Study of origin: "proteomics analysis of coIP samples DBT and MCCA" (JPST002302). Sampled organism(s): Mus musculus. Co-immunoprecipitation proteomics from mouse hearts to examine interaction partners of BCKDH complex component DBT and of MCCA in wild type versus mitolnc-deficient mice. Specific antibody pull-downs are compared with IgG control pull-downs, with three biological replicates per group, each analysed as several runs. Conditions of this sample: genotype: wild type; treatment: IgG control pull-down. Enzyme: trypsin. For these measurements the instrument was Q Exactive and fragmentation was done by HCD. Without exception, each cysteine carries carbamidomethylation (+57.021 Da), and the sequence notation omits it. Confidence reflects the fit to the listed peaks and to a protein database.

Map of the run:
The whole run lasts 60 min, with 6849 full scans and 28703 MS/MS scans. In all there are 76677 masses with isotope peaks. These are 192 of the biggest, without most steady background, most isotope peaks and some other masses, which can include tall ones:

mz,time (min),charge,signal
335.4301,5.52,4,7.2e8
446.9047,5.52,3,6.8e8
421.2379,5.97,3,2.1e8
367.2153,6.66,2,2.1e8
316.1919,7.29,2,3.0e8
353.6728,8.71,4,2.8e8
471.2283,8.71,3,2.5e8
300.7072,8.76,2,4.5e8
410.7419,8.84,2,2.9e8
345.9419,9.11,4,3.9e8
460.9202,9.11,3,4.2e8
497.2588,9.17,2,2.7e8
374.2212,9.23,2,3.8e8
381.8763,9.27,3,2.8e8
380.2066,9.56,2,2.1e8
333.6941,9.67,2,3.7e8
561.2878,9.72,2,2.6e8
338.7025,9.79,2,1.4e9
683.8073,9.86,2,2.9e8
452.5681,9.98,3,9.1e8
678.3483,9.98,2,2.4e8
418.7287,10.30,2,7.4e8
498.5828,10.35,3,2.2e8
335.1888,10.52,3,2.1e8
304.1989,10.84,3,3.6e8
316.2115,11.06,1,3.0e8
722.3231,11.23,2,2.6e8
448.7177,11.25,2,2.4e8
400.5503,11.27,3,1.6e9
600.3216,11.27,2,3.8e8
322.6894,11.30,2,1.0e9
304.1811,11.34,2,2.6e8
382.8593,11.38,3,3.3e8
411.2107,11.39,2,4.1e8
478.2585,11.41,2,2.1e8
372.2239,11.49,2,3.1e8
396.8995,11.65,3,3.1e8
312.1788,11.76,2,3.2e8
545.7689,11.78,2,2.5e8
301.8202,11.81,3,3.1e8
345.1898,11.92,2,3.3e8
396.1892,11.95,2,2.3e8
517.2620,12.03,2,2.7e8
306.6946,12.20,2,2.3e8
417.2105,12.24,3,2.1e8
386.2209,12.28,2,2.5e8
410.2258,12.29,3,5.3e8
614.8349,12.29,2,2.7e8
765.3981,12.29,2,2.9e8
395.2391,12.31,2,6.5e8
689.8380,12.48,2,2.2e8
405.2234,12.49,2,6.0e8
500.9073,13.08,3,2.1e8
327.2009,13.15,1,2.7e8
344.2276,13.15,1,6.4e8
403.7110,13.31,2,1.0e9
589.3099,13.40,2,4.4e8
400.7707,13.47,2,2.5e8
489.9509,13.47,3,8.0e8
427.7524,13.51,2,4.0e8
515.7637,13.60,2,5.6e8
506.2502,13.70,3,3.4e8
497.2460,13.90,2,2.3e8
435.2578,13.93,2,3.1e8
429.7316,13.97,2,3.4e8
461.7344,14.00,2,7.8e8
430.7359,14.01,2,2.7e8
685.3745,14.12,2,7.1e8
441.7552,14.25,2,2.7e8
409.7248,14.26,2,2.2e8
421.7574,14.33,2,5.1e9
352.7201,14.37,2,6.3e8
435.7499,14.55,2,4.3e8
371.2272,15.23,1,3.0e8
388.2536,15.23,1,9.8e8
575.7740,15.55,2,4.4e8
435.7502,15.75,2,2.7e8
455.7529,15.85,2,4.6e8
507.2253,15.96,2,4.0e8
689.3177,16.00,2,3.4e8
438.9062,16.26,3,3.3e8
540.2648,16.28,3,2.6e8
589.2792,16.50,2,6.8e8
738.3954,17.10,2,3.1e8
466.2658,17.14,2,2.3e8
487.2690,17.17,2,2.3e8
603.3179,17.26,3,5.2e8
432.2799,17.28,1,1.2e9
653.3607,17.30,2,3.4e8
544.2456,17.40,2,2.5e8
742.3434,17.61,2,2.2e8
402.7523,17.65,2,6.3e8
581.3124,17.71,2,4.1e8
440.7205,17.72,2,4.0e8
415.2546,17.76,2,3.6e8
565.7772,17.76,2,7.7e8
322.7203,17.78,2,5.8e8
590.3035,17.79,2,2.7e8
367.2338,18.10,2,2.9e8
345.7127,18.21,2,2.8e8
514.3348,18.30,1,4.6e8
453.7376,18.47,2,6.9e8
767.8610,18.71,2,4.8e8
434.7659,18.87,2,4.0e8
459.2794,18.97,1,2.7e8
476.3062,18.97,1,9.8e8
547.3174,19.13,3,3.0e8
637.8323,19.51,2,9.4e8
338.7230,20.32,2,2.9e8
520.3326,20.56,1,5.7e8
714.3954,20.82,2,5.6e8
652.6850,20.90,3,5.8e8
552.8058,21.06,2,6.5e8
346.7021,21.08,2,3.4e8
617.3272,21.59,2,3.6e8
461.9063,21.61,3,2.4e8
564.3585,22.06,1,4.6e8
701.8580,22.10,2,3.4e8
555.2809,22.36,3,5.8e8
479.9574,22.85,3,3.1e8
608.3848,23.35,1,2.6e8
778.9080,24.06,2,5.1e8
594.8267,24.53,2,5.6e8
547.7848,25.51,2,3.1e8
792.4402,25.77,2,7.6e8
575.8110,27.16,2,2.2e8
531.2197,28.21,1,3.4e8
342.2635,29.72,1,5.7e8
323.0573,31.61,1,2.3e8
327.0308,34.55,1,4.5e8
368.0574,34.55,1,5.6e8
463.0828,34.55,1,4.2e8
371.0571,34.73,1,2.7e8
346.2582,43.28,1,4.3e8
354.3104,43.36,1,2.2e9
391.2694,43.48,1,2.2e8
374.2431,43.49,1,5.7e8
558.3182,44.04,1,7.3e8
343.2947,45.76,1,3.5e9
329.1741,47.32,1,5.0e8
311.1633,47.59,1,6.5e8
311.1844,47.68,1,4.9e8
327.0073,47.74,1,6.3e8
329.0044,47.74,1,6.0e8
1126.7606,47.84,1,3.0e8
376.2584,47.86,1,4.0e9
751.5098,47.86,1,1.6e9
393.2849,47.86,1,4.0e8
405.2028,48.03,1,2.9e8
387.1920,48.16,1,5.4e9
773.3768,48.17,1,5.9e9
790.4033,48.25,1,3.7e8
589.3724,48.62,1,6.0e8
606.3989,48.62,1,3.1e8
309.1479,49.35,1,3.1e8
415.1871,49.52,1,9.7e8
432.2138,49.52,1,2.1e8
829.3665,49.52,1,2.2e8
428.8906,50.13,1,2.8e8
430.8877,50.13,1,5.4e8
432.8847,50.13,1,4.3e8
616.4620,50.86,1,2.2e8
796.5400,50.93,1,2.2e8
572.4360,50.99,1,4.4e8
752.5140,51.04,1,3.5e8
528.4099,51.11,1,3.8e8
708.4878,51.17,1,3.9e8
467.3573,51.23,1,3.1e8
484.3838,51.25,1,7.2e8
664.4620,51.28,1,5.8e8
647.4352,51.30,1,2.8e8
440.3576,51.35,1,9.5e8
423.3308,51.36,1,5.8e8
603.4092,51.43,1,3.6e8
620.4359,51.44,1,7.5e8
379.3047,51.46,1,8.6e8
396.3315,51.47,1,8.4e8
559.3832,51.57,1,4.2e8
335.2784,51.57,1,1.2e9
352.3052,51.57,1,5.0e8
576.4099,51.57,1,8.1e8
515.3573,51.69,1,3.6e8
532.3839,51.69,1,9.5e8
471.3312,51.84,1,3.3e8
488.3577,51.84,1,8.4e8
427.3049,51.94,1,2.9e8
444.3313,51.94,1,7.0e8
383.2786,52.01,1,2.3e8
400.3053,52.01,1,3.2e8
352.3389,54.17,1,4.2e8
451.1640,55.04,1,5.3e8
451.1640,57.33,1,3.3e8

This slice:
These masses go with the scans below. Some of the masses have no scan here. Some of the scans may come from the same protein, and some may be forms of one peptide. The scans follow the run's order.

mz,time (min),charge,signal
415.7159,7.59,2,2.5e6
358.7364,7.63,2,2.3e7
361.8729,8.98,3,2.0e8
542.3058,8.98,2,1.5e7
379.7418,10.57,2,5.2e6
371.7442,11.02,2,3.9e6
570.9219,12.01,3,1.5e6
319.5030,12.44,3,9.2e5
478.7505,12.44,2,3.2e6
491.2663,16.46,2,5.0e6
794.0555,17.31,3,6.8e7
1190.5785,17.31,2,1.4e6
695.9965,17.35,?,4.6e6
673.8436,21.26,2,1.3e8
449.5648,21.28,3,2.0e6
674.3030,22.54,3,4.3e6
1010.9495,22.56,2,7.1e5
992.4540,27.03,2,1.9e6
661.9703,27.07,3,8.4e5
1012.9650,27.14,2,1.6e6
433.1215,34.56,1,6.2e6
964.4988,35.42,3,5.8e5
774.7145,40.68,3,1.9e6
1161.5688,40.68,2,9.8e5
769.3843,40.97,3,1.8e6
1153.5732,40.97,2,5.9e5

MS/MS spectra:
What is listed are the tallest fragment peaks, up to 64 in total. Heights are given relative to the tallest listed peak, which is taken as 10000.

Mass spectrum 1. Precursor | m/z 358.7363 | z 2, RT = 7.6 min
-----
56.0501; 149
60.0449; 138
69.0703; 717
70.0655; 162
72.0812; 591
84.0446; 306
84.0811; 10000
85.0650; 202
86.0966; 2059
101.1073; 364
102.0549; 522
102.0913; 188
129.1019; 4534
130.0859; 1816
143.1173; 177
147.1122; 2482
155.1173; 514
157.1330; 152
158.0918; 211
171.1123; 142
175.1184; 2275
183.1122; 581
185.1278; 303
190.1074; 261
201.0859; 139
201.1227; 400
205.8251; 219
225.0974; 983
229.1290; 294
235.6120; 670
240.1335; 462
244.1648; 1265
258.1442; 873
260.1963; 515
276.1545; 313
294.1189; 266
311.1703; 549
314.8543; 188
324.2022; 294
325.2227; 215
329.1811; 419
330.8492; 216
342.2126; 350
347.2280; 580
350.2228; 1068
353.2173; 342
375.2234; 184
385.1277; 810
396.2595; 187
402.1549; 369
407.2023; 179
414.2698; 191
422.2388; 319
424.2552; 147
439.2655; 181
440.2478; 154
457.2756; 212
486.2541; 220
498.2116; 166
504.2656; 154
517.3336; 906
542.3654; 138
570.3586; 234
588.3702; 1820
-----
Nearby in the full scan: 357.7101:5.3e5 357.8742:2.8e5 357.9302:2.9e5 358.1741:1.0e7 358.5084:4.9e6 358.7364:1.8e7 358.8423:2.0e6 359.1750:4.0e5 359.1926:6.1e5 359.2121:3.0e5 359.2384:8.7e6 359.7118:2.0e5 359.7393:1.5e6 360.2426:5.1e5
Assignments: 147.1122 y1, 260.1963 y2, 347.2280 y3, 517.3336 y5, 588.3702 y6, 457.2756 b5, 570.3586 b6, 129.1019 y1-H2O, 130.0859 y1-NH3, 183.1122 b2-NH3, 240.1335 b3-NH3, 353.2173 b4-NH3, 439.2655 b5-H2O, 440.2478 b5-NH3, 101.1073 a1, 542.3654 a6, 350.2228 prec-NH3++, 258.1442 GLS internal, 329.1811 AGLS internal, 60.0449 S immonium, 84.0811 K-NH3 immonium, 86.0966 L/I immonium
Interpretation: KAGLSLK [99%]
Source protein: 3-ketoacyl-CoA thiolase, mitochondrial (Acaa2, Q8BWT1)

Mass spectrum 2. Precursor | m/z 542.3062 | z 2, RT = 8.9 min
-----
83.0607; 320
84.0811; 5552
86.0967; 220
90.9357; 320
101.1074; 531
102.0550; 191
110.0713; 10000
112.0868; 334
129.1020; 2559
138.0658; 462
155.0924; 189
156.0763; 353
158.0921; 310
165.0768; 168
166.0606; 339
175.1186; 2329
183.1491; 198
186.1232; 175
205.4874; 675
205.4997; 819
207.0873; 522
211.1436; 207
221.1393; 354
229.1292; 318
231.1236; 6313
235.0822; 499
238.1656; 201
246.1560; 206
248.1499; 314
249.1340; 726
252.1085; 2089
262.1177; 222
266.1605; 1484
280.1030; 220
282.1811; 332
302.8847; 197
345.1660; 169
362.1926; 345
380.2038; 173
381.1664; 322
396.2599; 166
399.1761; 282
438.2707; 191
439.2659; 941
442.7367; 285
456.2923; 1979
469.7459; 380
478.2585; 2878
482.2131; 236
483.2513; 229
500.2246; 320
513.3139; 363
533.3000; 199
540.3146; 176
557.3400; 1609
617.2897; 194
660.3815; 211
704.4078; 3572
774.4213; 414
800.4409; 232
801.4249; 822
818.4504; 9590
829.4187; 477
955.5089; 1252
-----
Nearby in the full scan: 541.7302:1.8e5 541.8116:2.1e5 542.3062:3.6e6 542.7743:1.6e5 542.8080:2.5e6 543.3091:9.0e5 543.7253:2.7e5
Assignments: 175.1186 y1, 246.1560 y2, 456.2923 y4, 557.3400 y5, 704.4078 y6, 818.4504 y7, 955.5089 y8, 478.2585 y8++, 266.1605 b2, 380.2038 b3, 158.0921 y1-NH3, 229.1292 y2-NH3, 439.2659 y4-NH3, 540.3146 y5-NH3, 800.4409 y7-H2O, 801.4249 y7-NH3, 469.7459 y8-NH3++, 248.1499 b2-H2O, 249.1340 b2-NH3, 362.1926 b3-H2O, 101.1074 a1, 238.1656 a2, 533.3000 prec-H2O++, 183.1491 PL-CO internal, 211.1436 PL internal, 252.1085 HN internal, 262.1177 NF internal, 282.1811 PLA internal, 399.1761 HNF internal, 500.2246 HNFT internal, 84.0811 K-NH3 immonium, 86.0967 L/I immonium, 110.0713 H immonium, 112.0868 R-NH3 immonium
Interpretation: KHNFTPLAR [99%]
Source protein: 3-ketoacyl-CoA thiolase, mitochondrial (Acaa2, Q8BWT1)

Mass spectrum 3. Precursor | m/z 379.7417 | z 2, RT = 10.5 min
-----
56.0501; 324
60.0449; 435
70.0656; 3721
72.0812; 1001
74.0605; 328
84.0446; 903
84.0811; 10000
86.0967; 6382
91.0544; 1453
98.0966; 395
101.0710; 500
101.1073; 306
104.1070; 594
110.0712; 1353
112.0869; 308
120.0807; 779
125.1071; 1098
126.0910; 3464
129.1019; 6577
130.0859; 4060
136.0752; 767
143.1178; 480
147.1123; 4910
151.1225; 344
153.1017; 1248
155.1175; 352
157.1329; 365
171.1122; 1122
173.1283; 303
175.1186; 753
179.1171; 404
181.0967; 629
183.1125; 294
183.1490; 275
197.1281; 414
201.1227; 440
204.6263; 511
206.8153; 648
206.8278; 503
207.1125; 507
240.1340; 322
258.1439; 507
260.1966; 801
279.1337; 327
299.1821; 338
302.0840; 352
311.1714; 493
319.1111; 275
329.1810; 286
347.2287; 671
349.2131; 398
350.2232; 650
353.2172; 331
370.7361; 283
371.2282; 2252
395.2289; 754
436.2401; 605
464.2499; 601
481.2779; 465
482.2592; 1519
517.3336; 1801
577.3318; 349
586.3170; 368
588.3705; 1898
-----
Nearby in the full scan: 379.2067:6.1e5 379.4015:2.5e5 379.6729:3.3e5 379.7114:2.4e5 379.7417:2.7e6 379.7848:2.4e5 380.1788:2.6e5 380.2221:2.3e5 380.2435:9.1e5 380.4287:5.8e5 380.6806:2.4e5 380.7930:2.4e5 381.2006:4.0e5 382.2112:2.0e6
Compared with scan 1, this peptide measures about 42.01 Da heavier. The peaks in common include scan 1's y1, y2, y3, y5 and y6.
Assignments: 147.1123 y1, 260.1966 y2, 347.2287 y3, 517.3336 y5, 588.3705 y6, 171.1122 b1, 129.1019 y1-H2O, 130.0859 y1-NH3, 395.2289 b4-NH3, 481.2779 b5-H2O, 482.2592 b5-NH3, 143.1178 a1, 370.7361 prec-H2O++, 371.2282 prec-NH3++, 240.1340 GLS-H2O internal, 258.1439 GLS internal, 329.1810 AGLS internal, 60.0449 S immonium, 84.0811 K-NH3 immonium, 86.0967 L/I immonium, 101.1073 K immonium
Interpretation: [+42.0106]-KAGLSLK [90%]
Source protein: 3-ketoacyl-CoA thiolase, mitochondrial (Acaa2, Q8BWT1)

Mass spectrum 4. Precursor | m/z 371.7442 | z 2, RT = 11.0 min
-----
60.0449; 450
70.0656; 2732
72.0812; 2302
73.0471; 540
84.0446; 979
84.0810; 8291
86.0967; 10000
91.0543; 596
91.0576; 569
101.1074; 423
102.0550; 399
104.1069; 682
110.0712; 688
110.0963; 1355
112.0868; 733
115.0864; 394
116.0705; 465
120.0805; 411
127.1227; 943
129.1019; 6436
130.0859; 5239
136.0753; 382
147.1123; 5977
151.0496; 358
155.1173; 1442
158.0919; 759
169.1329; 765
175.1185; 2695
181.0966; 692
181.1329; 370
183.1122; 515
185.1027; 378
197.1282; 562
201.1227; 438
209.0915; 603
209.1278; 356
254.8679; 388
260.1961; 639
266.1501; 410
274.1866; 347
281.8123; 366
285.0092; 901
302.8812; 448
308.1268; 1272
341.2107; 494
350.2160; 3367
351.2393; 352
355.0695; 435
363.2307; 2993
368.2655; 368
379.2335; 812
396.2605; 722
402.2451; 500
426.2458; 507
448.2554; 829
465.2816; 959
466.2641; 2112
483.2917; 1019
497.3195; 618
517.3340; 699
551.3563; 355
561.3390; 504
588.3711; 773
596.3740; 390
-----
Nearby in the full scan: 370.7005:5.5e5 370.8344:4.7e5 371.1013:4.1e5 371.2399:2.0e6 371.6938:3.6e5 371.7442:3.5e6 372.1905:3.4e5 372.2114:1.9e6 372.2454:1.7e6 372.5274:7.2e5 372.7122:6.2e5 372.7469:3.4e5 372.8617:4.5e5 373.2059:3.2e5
Against scan 1, the neutral mass is about 26.02 Da heavier. The peaks in common include scan 1's y1, y2, y5 and y6. Shifted by that mass: that scan's b5 to 483.2917, b6 to 596.3740.
Assignments: 147.1123 y1, 260.1961 y2, 517.3340 y5, 588.3711 y6, 155.1173 b1, 396.2605 b4, 483.2917 b5, 596.3740 b6, 129.1019 y1-H2O, 130.0859 y1-NH3, 209.1278 b2-NH3, 266.1501 b3-NH3, 379.2335 b4-NH3, 465.2816 b5-H2O, 466.2641 b5-NH3, 127.1227 a1, 368.2655 a4, 363.2307 prec-NH3++, 183.1122 LS-H2O internal, 201.1227 LS internal, 60.0449 S immonium, 84.0810 K-NH3 immonium, 86.0967 L/I immonium, 101.1074 K immonium
Interpretation: [+26.0157]-KAGLSLK [90%]
Source protein: 3-ketoacyl-CoA thiolase, mitochondrial (Acaa2, Q8BWT1)

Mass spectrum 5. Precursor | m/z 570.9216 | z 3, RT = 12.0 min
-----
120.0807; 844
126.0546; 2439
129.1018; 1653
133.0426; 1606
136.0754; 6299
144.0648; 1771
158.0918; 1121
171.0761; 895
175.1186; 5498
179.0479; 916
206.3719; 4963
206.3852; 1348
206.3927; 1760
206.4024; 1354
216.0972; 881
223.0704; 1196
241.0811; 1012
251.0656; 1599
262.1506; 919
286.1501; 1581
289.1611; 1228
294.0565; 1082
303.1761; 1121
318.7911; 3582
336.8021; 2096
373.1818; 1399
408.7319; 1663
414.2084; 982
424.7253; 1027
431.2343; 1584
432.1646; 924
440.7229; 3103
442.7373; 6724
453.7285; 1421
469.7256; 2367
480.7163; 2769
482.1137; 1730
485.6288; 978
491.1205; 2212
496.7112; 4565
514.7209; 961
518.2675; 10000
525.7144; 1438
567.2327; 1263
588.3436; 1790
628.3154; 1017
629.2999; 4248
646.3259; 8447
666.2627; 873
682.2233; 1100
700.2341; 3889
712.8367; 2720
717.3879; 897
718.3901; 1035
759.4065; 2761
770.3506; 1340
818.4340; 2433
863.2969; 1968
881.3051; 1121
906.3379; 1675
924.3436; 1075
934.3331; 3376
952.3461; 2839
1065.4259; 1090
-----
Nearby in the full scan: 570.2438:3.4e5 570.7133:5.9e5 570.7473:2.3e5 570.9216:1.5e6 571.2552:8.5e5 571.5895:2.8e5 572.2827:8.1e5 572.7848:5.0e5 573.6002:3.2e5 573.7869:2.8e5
Assignments: 175.1186 y1, 303.1761 y2, 431.2343 y3, 518.2675 y4, 646.3259 y5, 759.4065 y6, 712.8367 y11++, 770.3506 y12++, 881.3051 b6, 952.3461 b7, 1065.4259 b8, 158.0918 y1-NH3, 286.1501 y2-NH3, 414.2084 y3-NH3, 628.3154 y5-H2O, 629.2999 y5-NH3, 700.2341 b5-H2O, 863.2969 b6-H2O, 934.3331 b7-H2O, 144.0648 a1, 924.3436 a7, 216.0972 QS internal, 432.1646 CDR internal, 133.0426 C(cam) immonium, 136.0754 Y immonium
Interpretation: [+42.0106]-EDCDRYALQSQQR [90%]
Source protein: 3-ketoacyl-CoA thiolase, mitochondrial (Acaa2, Q8BWT1)

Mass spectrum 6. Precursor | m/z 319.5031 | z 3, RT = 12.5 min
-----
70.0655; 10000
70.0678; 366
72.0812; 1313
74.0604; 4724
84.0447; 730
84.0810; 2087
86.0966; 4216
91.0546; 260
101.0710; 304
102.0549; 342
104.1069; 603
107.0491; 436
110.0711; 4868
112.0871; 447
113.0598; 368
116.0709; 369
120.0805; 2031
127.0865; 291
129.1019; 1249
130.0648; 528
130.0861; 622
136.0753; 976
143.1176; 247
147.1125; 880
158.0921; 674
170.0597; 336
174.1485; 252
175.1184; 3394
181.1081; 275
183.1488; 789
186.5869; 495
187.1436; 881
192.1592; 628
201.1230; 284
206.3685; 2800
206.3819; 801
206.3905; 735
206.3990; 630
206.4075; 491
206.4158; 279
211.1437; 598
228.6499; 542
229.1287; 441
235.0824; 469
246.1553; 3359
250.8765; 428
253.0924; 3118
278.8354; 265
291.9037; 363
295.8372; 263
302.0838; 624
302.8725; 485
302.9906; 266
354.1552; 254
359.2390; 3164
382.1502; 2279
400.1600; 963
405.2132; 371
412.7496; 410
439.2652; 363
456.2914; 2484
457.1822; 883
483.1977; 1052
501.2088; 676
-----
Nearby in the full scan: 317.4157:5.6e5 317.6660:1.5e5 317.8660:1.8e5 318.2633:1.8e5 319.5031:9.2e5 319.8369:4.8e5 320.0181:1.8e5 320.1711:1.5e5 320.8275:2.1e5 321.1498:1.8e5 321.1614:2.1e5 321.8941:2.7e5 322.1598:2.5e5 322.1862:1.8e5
Relative to scan 2, the neutral mass is about 127.11 Da lighter. The peaks in common include scan 2's y1, y2 and y4. Moved by the same mass: scan 2's b3 to 253.0924 (b2 here).
Assignments: 175.1184 y1, 246.1553 y2, 359.2390 y3, 456.2914 y4, 228.6499 y4++, 253.0924 b2, 400.1600 b3, 501.2088 b4, 158.0921 y1-NH3, 229.1287 y2-NH3, 439.2652 y4-NH3, 235.0824 b2-H2O, 382.1502 b3-H2O, 483.1977 b4-H2O, 183.1488 PL-CO internal, 211.1437 PL internal, 70.0655 P immonium, 74.0604 T immonium, 86.0966 L/I immonium, 110.0711 H immonium, 112.0871 R-NH3 immonium, 120.0805 F immonium
Interpretation: HN[+0.9840]FTPLAR [99%]
Source protein: 3-ketoacyl-CoA thiolase, mitochondrial (Acaa2, Q8BWT1)

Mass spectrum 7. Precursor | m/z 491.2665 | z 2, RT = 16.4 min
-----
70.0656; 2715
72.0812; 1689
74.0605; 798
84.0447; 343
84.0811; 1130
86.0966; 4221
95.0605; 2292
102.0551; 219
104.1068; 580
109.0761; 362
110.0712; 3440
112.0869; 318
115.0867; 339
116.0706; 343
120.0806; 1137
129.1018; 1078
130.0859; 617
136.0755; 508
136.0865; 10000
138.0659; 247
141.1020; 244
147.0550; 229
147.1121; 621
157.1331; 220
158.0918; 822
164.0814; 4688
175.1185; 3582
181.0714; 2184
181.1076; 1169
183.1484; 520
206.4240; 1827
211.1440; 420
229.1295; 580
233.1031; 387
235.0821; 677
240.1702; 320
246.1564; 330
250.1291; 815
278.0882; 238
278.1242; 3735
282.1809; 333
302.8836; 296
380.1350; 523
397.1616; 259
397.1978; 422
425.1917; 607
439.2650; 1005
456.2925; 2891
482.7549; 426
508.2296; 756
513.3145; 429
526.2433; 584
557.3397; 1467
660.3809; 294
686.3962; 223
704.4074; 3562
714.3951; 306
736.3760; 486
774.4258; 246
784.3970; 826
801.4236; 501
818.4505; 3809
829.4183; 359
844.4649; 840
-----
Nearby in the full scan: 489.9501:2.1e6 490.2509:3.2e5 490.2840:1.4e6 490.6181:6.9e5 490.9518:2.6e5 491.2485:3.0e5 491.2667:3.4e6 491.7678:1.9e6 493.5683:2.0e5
Compared with scan 6, the neutral mass is about 25.03 Da heavier. Recurring here: scan 6's y1, y2 and y4. Shifted by that mass: that scan's b2 to 278.1242, b3 to 425.1917, b4 to 526.2433.
Assignments: 175.1185 y1, 246.1564 y2, 456.2925 y4, 557.3397 y5, 704.4074 y6, 818.4505 y7, 164.0814 b1, 278.1242 b2, 425.1917 b3, 526.2433 b4, 736.3760 b6, 158.0918 y1-NH3, 229.1295 y2-NH3, 439.2650 y4-NH3, 686.3962 y6-H2O, 801.4236 y7-NH3, 508.2296 b4-H2O, 136.0865 a1, 250.1291 a2, 397.1978 a3, 482.7549 prec-NH3++, 183.1484 PL-CO internal, 211.1440 PL internal, 282.1809 PLA internal, 70.0656 P immonium, 74.0605 T immonium, 86.0966 L/I immonium, 110.0712 H immonium, 112.0869 R-NH3 immonium, 120.0806 F immonium
Interpretation: [+26.0157]-HNFTPLAR [85%]
Source protein: 3-ketoacyl-CoA thiolase, mitochondrial (Acaa2, Q8BWT1)

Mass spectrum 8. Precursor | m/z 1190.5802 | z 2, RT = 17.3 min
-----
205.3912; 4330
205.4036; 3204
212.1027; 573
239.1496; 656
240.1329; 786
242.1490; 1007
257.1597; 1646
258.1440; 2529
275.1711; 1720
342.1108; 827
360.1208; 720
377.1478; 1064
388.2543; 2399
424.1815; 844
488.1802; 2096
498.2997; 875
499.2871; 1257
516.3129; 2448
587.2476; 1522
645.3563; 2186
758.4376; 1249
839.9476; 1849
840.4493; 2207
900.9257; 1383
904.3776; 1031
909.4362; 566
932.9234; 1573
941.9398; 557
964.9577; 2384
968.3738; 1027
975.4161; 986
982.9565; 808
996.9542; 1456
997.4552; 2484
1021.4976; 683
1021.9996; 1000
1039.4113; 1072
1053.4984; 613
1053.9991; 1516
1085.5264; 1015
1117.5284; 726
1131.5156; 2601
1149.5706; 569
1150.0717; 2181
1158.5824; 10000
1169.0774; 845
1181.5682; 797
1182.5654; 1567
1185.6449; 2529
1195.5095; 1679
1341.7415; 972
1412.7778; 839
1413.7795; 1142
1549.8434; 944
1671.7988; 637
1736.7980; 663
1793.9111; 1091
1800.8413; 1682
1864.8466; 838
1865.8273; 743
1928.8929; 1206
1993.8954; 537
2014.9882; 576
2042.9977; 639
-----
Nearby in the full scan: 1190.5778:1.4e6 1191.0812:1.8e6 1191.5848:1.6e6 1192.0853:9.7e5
Assignments: 275.1711 y2, 388.2543 y3, 516.3129 y4, 645.3563 y5, 758.4376 y6, 1185.6449 y10, 1341.7415 y11, 1412.7778 y12, 1549.8434 y13, 839.9476 y14++, 1793.9111 y15, 360.1208 b3, 488.1802 b4, 587.2476 b5, 968.3738 b8, 1039.4113 b9, 1195.5095 b10, 1864.8466 b16, 932.9234 b16++, 996.9542 b17++, 1053.4984 b18++, 1117.5284 b19++, 257.1597 y2-H2O, 258.1440 y2-NH3, 498.2997 y4-H2O, 499.2871 y4-NH3, 342.1108 b3-H2O, 424.1815 b4-CH4SO, 904.3776 b8-CH4SO, 975.4161 b9-CH4SO, 1131.5156 b10-CH4SO, 1671.7988 b15-CH4SO, 1800.8413 b16-CH4SO, 1928.8929 b17-CH4SO, 1158.5824 prec-CH4SO++, 1181.5682 prec-H2O++, 377.1478 TM[+15.9949]Q internal, 840.4493 y14++ isotope, 997.4552 b17++ isotope, 1053.9991 b18++ isotope, 1413.7795 y12 isotope
Interpretation: [-17.0265]-QTM[+15.9949]QVDEHARPQTTLEQLQK [99%]
Source protein: 3-ketoacyl-CoA thiolase, mitochondrial (Acaa2, Q8BWT1)

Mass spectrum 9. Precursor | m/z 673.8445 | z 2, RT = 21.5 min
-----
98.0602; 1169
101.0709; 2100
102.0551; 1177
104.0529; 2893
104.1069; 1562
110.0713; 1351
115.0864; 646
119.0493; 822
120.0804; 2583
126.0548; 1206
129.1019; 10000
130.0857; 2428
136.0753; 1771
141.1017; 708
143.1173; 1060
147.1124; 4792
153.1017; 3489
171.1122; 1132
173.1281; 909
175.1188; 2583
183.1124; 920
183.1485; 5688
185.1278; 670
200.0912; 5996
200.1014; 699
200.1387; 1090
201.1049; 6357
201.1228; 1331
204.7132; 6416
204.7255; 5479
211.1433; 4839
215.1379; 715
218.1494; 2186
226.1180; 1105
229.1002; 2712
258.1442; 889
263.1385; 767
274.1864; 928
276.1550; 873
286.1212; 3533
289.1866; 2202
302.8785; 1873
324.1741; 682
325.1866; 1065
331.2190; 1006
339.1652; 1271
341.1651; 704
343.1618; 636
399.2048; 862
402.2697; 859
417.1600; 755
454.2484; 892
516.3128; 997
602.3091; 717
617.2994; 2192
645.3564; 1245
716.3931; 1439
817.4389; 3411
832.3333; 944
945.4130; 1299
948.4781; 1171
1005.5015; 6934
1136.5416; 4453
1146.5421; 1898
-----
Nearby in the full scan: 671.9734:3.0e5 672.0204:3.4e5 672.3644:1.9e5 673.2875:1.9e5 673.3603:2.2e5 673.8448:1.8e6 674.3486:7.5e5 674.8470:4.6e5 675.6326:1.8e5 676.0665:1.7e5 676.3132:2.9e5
Assignments: 147.1124 y1, 218.1494 y2, 289.1866 y3, 402.2697 y4, 516.3128 y5, 645.3564 y6, 716.3931 y7, 817.4389 y8, 948.4781 y9, 1005.5015 y10, 1136.5416 y11, 617.2994 y12++, 211.1433 b2, 399.2048 b4, 945.4130 b9, 129.1019 y1-H2O, 130.0857 y1-NH3, 200.1387 y2-H2O, 201.1228 y2-NH3, 324.1741 b3-H2O, 183.1485 a2, 286.1212 PMG internal, 417.1600 PMGM internal, 102.0551 E immonium, 104.0529 M immonium
Interpretation: LPMGMTAENLAAK [99%]
Source protein: 3-ketoacyl-CoA thiolase, mitochondrial (Acaa2, Q8BWT1)

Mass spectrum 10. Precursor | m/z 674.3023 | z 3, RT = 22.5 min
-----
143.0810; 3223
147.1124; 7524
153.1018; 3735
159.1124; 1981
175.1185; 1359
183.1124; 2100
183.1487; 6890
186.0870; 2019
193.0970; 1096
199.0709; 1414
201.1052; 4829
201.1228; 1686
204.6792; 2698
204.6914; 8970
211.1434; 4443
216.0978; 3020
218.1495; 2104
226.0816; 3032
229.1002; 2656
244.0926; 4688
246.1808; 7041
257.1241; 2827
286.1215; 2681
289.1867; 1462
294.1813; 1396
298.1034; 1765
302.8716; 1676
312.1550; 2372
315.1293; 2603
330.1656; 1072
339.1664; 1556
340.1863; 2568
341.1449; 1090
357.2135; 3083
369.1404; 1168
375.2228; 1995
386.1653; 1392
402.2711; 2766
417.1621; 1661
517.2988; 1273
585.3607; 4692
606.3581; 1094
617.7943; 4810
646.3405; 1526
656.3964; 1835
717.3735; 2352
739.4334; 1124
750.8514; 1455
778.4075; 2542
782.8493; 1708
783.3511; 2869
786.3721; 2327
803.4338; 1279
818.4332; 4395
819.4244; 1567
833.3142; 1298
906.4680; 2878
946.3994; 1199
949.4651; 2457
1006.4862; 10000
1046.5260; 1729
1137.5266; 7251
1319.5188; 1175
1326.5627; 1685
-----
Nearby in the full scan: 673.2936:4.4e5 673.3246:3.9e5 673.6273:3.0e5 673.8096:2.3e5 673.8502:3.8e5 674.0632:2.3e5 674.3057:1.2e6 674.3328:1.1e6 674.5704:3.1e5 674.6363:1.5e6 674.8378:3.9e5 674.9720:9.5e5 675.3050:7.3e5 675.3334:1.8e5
Assignments: 147.1124 y1, 246.1808 y2, 375.2228 y3, 585.3607 y5, 656.3964 y6, 803.4338 y7, 782.8493 y13++, 143.0810 b2, 257.1241 b3, 386.1653 b4, 357.2135 y3-H2O, 739.4334 y7-CH4SO, 750.8514 y13-CH4SO++, 369.1404 b4-NH3, 315.1293 ANE internal, 340.1863 PIE internal, 783.3511 y13++ isotope
Interpretation: AANEAGYFNEEM[+15.9949]APIEVK plus a sodium ion in place of a proton (+21.982 Da), site not determined [90%]
Source protein: 3-ketoacyl-CoA thiolase, mitochondrial (Acaa2, Q8BWT1)

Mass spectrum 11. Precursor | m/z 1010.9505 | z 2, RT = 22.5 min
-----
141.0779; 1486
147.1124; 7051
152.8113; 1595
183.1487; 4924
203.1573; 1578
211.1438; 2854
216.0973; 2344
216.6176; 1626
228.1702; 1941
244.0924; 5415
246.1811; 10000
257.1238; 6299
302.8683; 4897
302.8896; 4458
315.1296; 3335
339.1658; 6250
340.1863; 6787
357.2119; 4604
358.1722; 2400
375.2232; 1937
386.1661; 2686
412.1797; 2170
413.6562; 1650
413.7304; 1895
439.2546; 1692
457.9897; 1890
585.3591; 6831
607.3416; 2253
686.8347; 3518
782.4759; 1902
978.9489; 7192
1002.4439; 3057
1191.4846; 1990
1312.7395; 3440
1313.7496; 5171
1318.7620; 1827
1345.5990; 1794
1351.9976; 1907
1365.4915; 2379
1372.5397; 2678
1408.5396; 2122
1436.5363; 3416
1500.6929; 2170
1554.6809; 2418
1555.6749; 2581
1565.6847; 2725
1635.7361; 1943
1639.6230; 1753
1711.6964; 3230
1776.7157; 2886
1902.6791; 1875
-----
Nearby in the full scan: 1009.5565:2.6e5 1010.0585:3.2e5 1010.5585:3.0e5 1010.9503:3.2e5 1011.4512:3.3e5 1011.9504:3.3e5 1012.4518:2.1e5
Assignments: 147.1124 y1, 246.1811 y2, 375.2232 y3, 585.3591 y5, 1635.7361 y14, 257.1238 b3, 386.1661 b4, 1365.4915 b12, 1436.5363 b13, 228.1702 y2-H2O, 357.2119 y3-H2O, 1500.6929 y13-CH4SO, 1372.5397 b13-CH4SO, 358.1722 a4, 1408.5396 a13, 978.9489 prec-CH4SO++, 1002.4439 prec-NH3++, 315.1296 ANE internal, 340.1863 PIE internal, 439.2546 PIEV internal
Interpretation: AANEAGYFNEEM[+15.9949]APIEVK with a sodium ion in place of a proton (+21.982 Da) (unlocalised) [40%]
Source protein: 3-ketoacyl-CoA thiolase, mitochondrial (Acaa2, Q8BWT1), if the peptide is right

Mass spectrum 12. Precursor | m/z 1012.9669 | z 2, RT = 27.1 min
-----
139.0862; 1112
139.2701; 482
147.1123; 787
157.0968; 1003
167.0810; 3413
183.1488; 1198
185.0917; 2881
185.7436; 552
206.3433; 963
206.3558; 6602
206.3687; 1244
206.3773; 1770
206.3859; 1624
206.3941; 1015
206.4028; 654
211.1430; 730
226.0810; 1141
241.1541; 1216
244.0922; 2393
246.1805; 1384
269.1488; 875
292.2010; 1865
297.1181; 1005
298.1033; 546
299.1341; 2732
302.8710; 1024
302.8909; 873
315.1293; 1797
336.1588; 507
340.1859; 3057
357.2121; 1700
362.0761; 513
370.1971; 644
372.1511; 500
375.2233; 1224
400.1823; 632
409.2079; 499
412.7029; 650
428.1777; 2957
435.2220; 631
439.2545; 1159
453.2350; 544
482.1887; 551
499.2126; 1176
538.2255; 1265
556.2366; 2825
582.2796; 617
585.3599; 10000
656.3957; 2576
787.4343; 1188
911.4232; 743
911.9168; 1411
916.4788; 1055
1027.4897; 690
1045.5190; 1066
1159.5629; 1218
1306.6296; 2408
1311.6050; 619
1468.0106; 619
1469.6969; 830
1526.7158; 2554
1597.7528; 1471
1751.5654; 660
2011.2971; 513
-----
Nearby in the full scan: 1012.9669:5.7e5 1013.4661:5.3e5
Compared with scan 10, this peptide measures about 4.03 Da heavier. Shared peaks include scan 10's y1, y2, y3, y5 and y6.
Assignments: 147.1123 y1, 246.1805 y2, 375.2233 y3, 585.3599 y5, 656.3957 y6, 787.4343 y7, 916.4788 y8, 1045.5190 y9, 1159.5629 y10, 1306.6296 y11, 1469.6969 y12, 1526.7158 y13, 1597.7528 y14, 185.0917 b2, 299.1341 b3, 428.1777 b4, 499.2126 b5, 556.2366 b6, 357.2121 y3-H2O, 911.9168 y16-H2O++, 167.0810 b2-H2O, 482.1887 b5-NH3, 538.2255 b6-H2O, 157.0968 a2, 400.1823 a4, 183.1488 PI-CO internal, 211.1430 PI internal, 226.0810 NE-H2O internal, 244.0922 NE internal, 297.1181 ANE-H2O internal, 315.1293 ANE internal, 340.1859 PIE internal, 372.1511 NEAG internal, 439.2545 PIEV internal
Interpretation: [+42.0106]-AANEAGYFNEEMAPIEVK [70%]
Source protein: 3-ketoacyl-CoA thiolase, mitochondrial (Acaa2, Q8BWT1), if the peptide is right

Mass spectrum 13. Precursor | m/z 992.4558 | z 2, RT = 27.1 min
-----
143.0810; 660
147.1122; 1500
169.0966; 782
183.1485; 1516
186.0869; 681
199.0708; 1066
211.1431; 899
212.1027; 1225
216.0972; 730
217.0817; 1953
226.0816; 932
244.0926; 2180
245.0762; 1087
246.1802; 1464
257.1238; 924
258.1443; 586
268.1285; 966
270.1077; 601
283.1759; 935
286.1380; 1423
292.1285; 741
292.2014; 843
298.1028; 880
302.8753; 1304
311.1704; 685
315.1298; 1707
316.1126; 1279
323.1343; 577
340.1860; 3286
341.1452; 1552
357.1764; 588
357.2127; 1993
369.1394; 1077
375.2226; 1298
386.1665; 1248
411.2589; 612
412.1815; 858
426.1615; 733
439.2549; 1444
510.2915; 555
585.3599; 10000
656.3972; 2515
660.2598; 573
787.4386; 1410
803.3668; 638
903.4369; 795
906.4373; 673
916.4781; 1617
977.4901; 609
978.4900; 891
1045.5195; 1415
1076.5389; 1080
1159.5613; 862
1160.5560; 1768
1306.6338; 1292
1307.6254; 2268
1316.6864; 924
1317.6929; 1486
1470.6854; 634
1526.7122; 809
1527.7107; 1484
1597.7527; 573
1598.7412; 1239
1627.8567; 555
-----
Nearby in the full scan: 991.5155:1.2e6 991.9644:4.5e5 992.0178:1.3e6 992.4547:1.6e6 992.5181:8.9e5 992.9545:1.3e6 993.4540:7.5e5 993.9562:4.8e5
Against scan 10, the neutral mass is about 36.99 Da lighter. The peaks in common include that scan's b2, b3, b4, y1, y2, y3, y5 and y6.
Assignments: 147.1122 y1, 246.1802 y2, 375.2226 y3, 585.3599 y5, 656.3972 y6, 787.4386 y7, 916.4781 y8, 1045.5195 y9, 1160.5560 y10, 1307.6254 y11, 1470.6854 y12, 1527.7107 y13, 1598.7412 y14, 143.0810 b2, 257.1238 b3, 386.1665 b4, 357.2127 y3-H2O, 369.1394 b4-NH3, 660.2598 b7-NH3, 169.0966 AP internal, 183.1485 PI-CO internal, 186.0869 AN internal, 211.1431 PI internal, 216.0972 NE-CO internal, 217.0817 N[+0.9840]E-CO internal, 226.0816 NE-H2O internal, 244.0926 NE internal, 245.0762 N[+0.9840]E internal, 292.1285 AGY internal, 315.1298 ANE internal, 340.1860 PIE internal, 439.2549 PIEV internal
Interpretation: AANEAGYFN[+0.9840]EEMAPIEVK [90%]
Source protein: 3-ketoacyl-CoA thiolase, mitochondrial (Acaa2, Q8BWT1)

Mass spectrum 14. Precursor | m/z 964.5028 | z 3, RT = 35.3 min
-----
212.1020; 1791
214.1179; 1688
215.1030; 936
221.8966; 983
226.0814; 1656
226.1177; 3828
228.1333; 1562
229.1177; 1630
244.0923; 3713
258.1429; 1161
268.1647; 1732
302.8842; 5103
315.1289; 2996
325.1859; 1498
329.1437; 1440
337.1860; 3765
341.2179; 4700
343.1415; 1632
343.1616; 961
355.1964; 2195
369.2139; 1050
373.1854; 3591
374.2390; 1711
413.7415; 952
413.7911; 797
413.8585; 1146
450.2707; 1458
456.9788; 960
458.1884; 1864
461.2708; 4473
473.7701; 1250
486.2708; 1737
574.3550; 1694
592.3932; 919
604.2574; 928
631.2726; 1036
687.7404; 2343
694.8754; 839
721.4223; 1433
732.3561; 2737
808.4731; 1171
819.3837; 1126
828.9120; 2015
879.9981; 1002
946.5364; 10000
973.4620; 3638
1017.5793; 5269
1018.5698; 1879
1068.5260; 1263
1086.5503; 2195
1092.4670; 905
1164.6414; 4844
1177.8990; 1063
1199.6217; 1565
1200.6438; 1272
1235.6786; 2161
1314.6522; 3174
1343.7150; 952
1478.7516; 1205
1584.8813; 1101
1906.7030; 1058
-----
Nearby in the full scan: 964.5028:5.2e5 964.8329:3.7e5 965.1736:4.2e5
Assignments: 374.2390 y3, 461.2708 y4, 574.3550 y5, 721.4223 y6, 946.5364 y8, 473.7701 y8++, 1017.5793 y9, 1164.6414 y10, 1235.6786 y11, 1478.7516 y13, 268.1647 b3, 355.1964 b4, 973.4620 b9, 1086.5503 b10, 1199.6217 b11, 1314.6522 b12, 828.9120 b15++, 258.1429 y2-NH3, 337.1860 b4-H2O, 450.2707 b5-H2O, 1068.5260 b10-H2O, 214.1179 VN internal, 215.1030 DV internal, 226.0814 NE-H2O internal, 226.1177 PQ internal, 228.1333 VQ internal, 229.1177 DL internal, 244.0923 NE internal, 315.1289 NEA internal, 329.1437 DVN internal, 343.1616 VNE internal, 373.1854 PQF internal, 458.1884 DVNE internal, 486.2708 PQFL internal
Interpretation: [+26.0157]-AGLSLKDM[+15.9949]DLIDVNEAFAPQFLSVQK [80%]
Source protein: 3-ketoacyl-CoA thiolase, mitochondrial (Acaa2, Q8BWT1), if the peptide is right

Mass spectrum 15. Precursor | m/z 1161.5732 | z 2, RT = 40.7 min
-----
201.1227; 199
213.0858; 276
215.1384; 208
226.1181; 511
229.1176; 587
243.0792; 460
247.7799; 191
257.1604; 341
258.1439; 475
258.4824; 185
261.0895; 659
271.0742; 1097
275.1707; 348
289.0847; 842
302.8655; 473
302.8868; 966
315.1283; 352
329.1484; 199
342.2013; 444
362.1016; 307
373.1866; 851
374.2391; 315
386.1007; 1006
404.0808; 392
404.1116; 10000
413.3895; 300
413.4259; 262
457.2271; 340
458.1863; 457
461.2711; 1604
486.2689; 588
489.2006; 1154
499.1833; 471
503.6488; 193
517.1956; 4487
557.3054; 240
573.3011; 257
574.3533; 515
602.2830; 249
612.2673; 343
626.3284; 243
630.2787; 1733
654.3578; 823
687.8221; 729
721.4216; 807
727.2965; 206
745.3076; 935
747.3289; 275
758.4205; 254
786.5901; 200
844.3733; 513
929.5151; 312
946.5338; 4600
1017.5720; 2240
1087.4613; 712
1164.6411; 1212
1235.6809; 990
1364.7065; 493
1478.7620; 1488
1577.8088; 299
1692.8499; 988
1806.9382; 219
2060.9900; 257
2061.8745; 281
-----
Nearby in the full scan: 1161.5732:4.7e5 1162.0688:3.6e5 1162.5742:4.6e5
Assignments: 275.1707 y2, 374.2391 y3, 461.2711 y4, 574.3533 y5, 721.4216 y6, 946.5338 y8, 1017.5720 y9, 1164.6411 y10, 1235.6809 y11, 1364.7065 y12, 1478.7620 y13, 1692.8499 y15, 289.0847 b2, 404.1116 b3, 517.1956 b4, 630.2787 b5, 745.3076 b6, 844.3733 b7, 1087.4613 b9, 257.1604 y2-H2O, 258.1439 y2-NH3, 929.5151 y8-NH3, 271.0742 b2-H2O, 386.1007 b3-H2O, 499.1833 b4-H2O, 612.2673 b5-H2O, 727.2965 b6-H2O, 261.0895 a2, 489.2006 a4, 602.2830 a5, 201.1227 LS internal, 226.1181 PQ internal, 229.1176 DL internal, 315.1283 NEA internal, 342.2013 DLI internal, 373.1866 PQF internal, 457.2271 DLID internal, 458.1863 DVNE internal, 486.2689 PQFL internal, 573.3011 PQFLS internal
Interpretation: [+26.0157]-DM[+15.9949]DLIDVNEAFAPQFLSVQK [85%]
Source protein: 3-ketoacyl-CoA thiolase, mitochondrial (Acaa2, Q8BWT1)

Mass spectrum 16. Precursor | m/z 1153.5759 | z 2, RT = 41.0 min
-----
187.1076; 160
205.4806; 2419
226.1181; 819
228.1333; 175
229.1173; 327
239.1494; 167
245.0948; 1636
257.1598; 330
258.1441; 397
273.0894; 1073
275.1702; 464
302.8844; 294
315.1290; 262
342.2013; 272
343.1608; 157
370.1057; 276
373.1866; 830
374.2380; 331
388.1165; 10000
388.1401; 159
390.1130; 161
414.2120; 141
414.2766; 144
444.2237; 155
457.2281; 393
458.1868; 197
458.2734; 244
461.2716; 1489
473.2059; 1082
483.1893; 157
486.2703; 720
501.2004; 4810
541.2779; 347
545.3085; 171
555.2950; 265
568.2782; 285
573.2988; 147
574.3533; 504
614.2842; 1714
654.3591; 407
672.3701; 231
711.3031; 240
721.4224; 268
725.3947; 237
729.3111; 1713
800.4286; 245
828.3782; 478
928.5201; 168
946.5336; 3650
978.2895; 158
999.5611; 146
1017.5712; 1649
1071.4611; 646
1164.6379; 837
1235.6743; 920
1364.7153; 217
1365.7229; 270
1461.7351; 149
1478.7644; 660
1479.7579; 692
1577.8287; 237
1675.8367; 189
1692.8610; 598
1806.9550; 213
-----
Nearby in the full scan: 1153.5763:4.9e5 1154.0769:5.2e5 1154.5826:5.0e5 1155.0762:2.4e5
Relative to scan 15, this peptide measures about 15.99 Da lighter. The peaks in common include that scan's y6, y8, y9, y10, y11, y12, y13 and y15. Moved by the same mass: that scan's b2 to 273.0894, b3 to 388.1165, b4 to 501.2004, b5 to 614.2842, b6 to 729.3111.
Assignments: 275.1702 y2, 374.2380 y3, 461.2716 y4, 574.3533 y5, 721.4224 y6, 946.5336 y8, 1017.5712 y9, 1164.6379 y10, 1235.6743 y11, 1364.7153 y12, 1478.7644 y13, 1577.8287 y14, 1692.8610 y15, 273.0894 b2, 388.1165 b3, 501.2004 b4, 614.2842 b5, 729.3111 b6, 828.3782 b7, 1071.4611 b9, 257.1598 y2-H2O, 258.1441 y2-NH3, 928.5201 y8-H2O, 999.5611 y9-H2O, 1461.7351 y13-NH3, 1675.8367 y15-NH3, 370.1057 b3-H2O, 483.1893 b4-H2O, 711.3031 b6-H2O, 245.0948 a2, 473.2059 a4, 187.1076 SV internal, 226.1181 PQ internal, 228.1333 VQ internal, 229.1173 DL internal, 315.1290 NEA internal, 342.2013 DLI internal, 343.1608 VNE internal, 373.1866 PQF internal, 444.2237 FAPQ internal, 457.2281 DLID internal, 458.1868 DVNE internal, 486.2703 PQFL internal, 573.2988 PQFLS internal, 672.3701 PQFLSV internal, 1365.7229 y12 isotope, 1479.7579 y13 isotope
Interpretation: [+26.0157]-DMDLIDVNEAFAPQFLSVQK [90%]
Source protein: 3-ketoacyl-CoA thiolase, mitochondrial (Acaa2, Q8BWT1)

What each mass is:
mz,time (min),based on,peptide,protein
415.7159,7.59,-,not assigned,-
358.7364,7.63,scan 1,KAGLSLK,Acaa2
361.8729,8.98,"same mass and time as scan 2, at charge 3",KHNFTPLAR,Acaa2
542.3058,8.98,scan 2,KHNFTPLAR,Acaa2
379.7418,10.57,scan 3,[+42.0106]-KAGLSLK,Acaa2
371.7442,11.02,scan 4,[+26.0157]-KAGLSLK,Acaa2
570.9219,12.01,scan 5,[+42.0106]-EDCDRYALQSQQR,Acaa2
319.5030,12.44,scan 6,HN[+0.9840]FTPLAR,Acaa2
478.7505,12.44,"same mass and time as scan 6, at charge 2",HN[+0.9840]FTPLAR,Acaa2
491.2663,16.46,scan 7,[+26.0157]-HNFTPLAR,Acaa2
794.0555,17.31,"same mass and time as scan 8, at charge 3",[-17.0265]-QTM[+15.9949]QVDEHARPQTTLEQLQK,Acaa2
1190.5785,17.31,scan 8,[-17.0265]-QTM[+15.9949]QVDEHARPQTTLEQLQK,Acaa2
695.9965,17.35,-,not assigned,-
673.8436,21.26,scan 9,LPMGMTAENLAAK,Acaa2
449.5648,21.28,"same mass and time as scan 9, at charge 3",LPMGMTAENLAAK,Acaa2
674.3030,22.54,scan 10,AANEAGYFNEEM[+15.9949]APIEVK with a sodium ion in place of a proton (+21.982 Da) (unlocalised),Acaa2
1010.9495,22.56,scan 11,AANEAGYFNEEM[+15.9949]APIEVK with a sodium ion in place of a proton (+21.982 Da) (unlocalised) (only a guess),"Acaa2, if the peptide is right"
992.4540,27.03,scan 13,AANEAGYFN[+0.9840]EEMAPIEVK,Acaa2
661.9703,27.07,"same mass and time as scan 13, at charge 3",AANEAGYFN[+0.9840]EEMAPIEVK,Acaa2
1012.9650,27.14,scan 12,[+42.0106]-AANEAGYFNEEMAPIEVK (uncertain),"Acaa2, if the peptide is right"
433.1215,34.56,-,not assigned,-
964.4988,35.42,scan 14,[+26.0157]-AGLSLKDM[+15.9949]DLIDVNEAFAPQFLSVQK (uncertain),"Acaa2, if the peptide is right"
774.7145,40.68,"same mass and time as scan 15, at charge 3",[+26.0157]-DM[+15.9949]DLIDVNEAFAPQFLSVQK,Acaa2
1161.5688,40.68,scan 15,[+26.0157]-DM[+15.9949]DLIDVNEAFAPQFLSVQK,Acaa2
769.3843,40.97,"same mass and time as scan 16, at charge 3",[+26.0157]-DMDLIDVNEAFAPQFLSVQK,Acaa2
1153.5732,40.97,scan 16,[+26.0157]-DMDLIDVNEAFAPQFLSVQK,Acaa2

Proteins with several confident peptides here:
- Scans 1, 2, 3, 4, 5, 6, 7, 8, 9, 10, 13, 15 and 16: 8 peptides of 3-ketoacyl-CoA thiolase, mitochondrial (Acaa2, Q8BWT1). These scans cover residues 159-171, 177-189, 192-209, 215-234, 270-278 and 306-332 of its 397 residues. Scans 11, 12 and 14 may belong here too.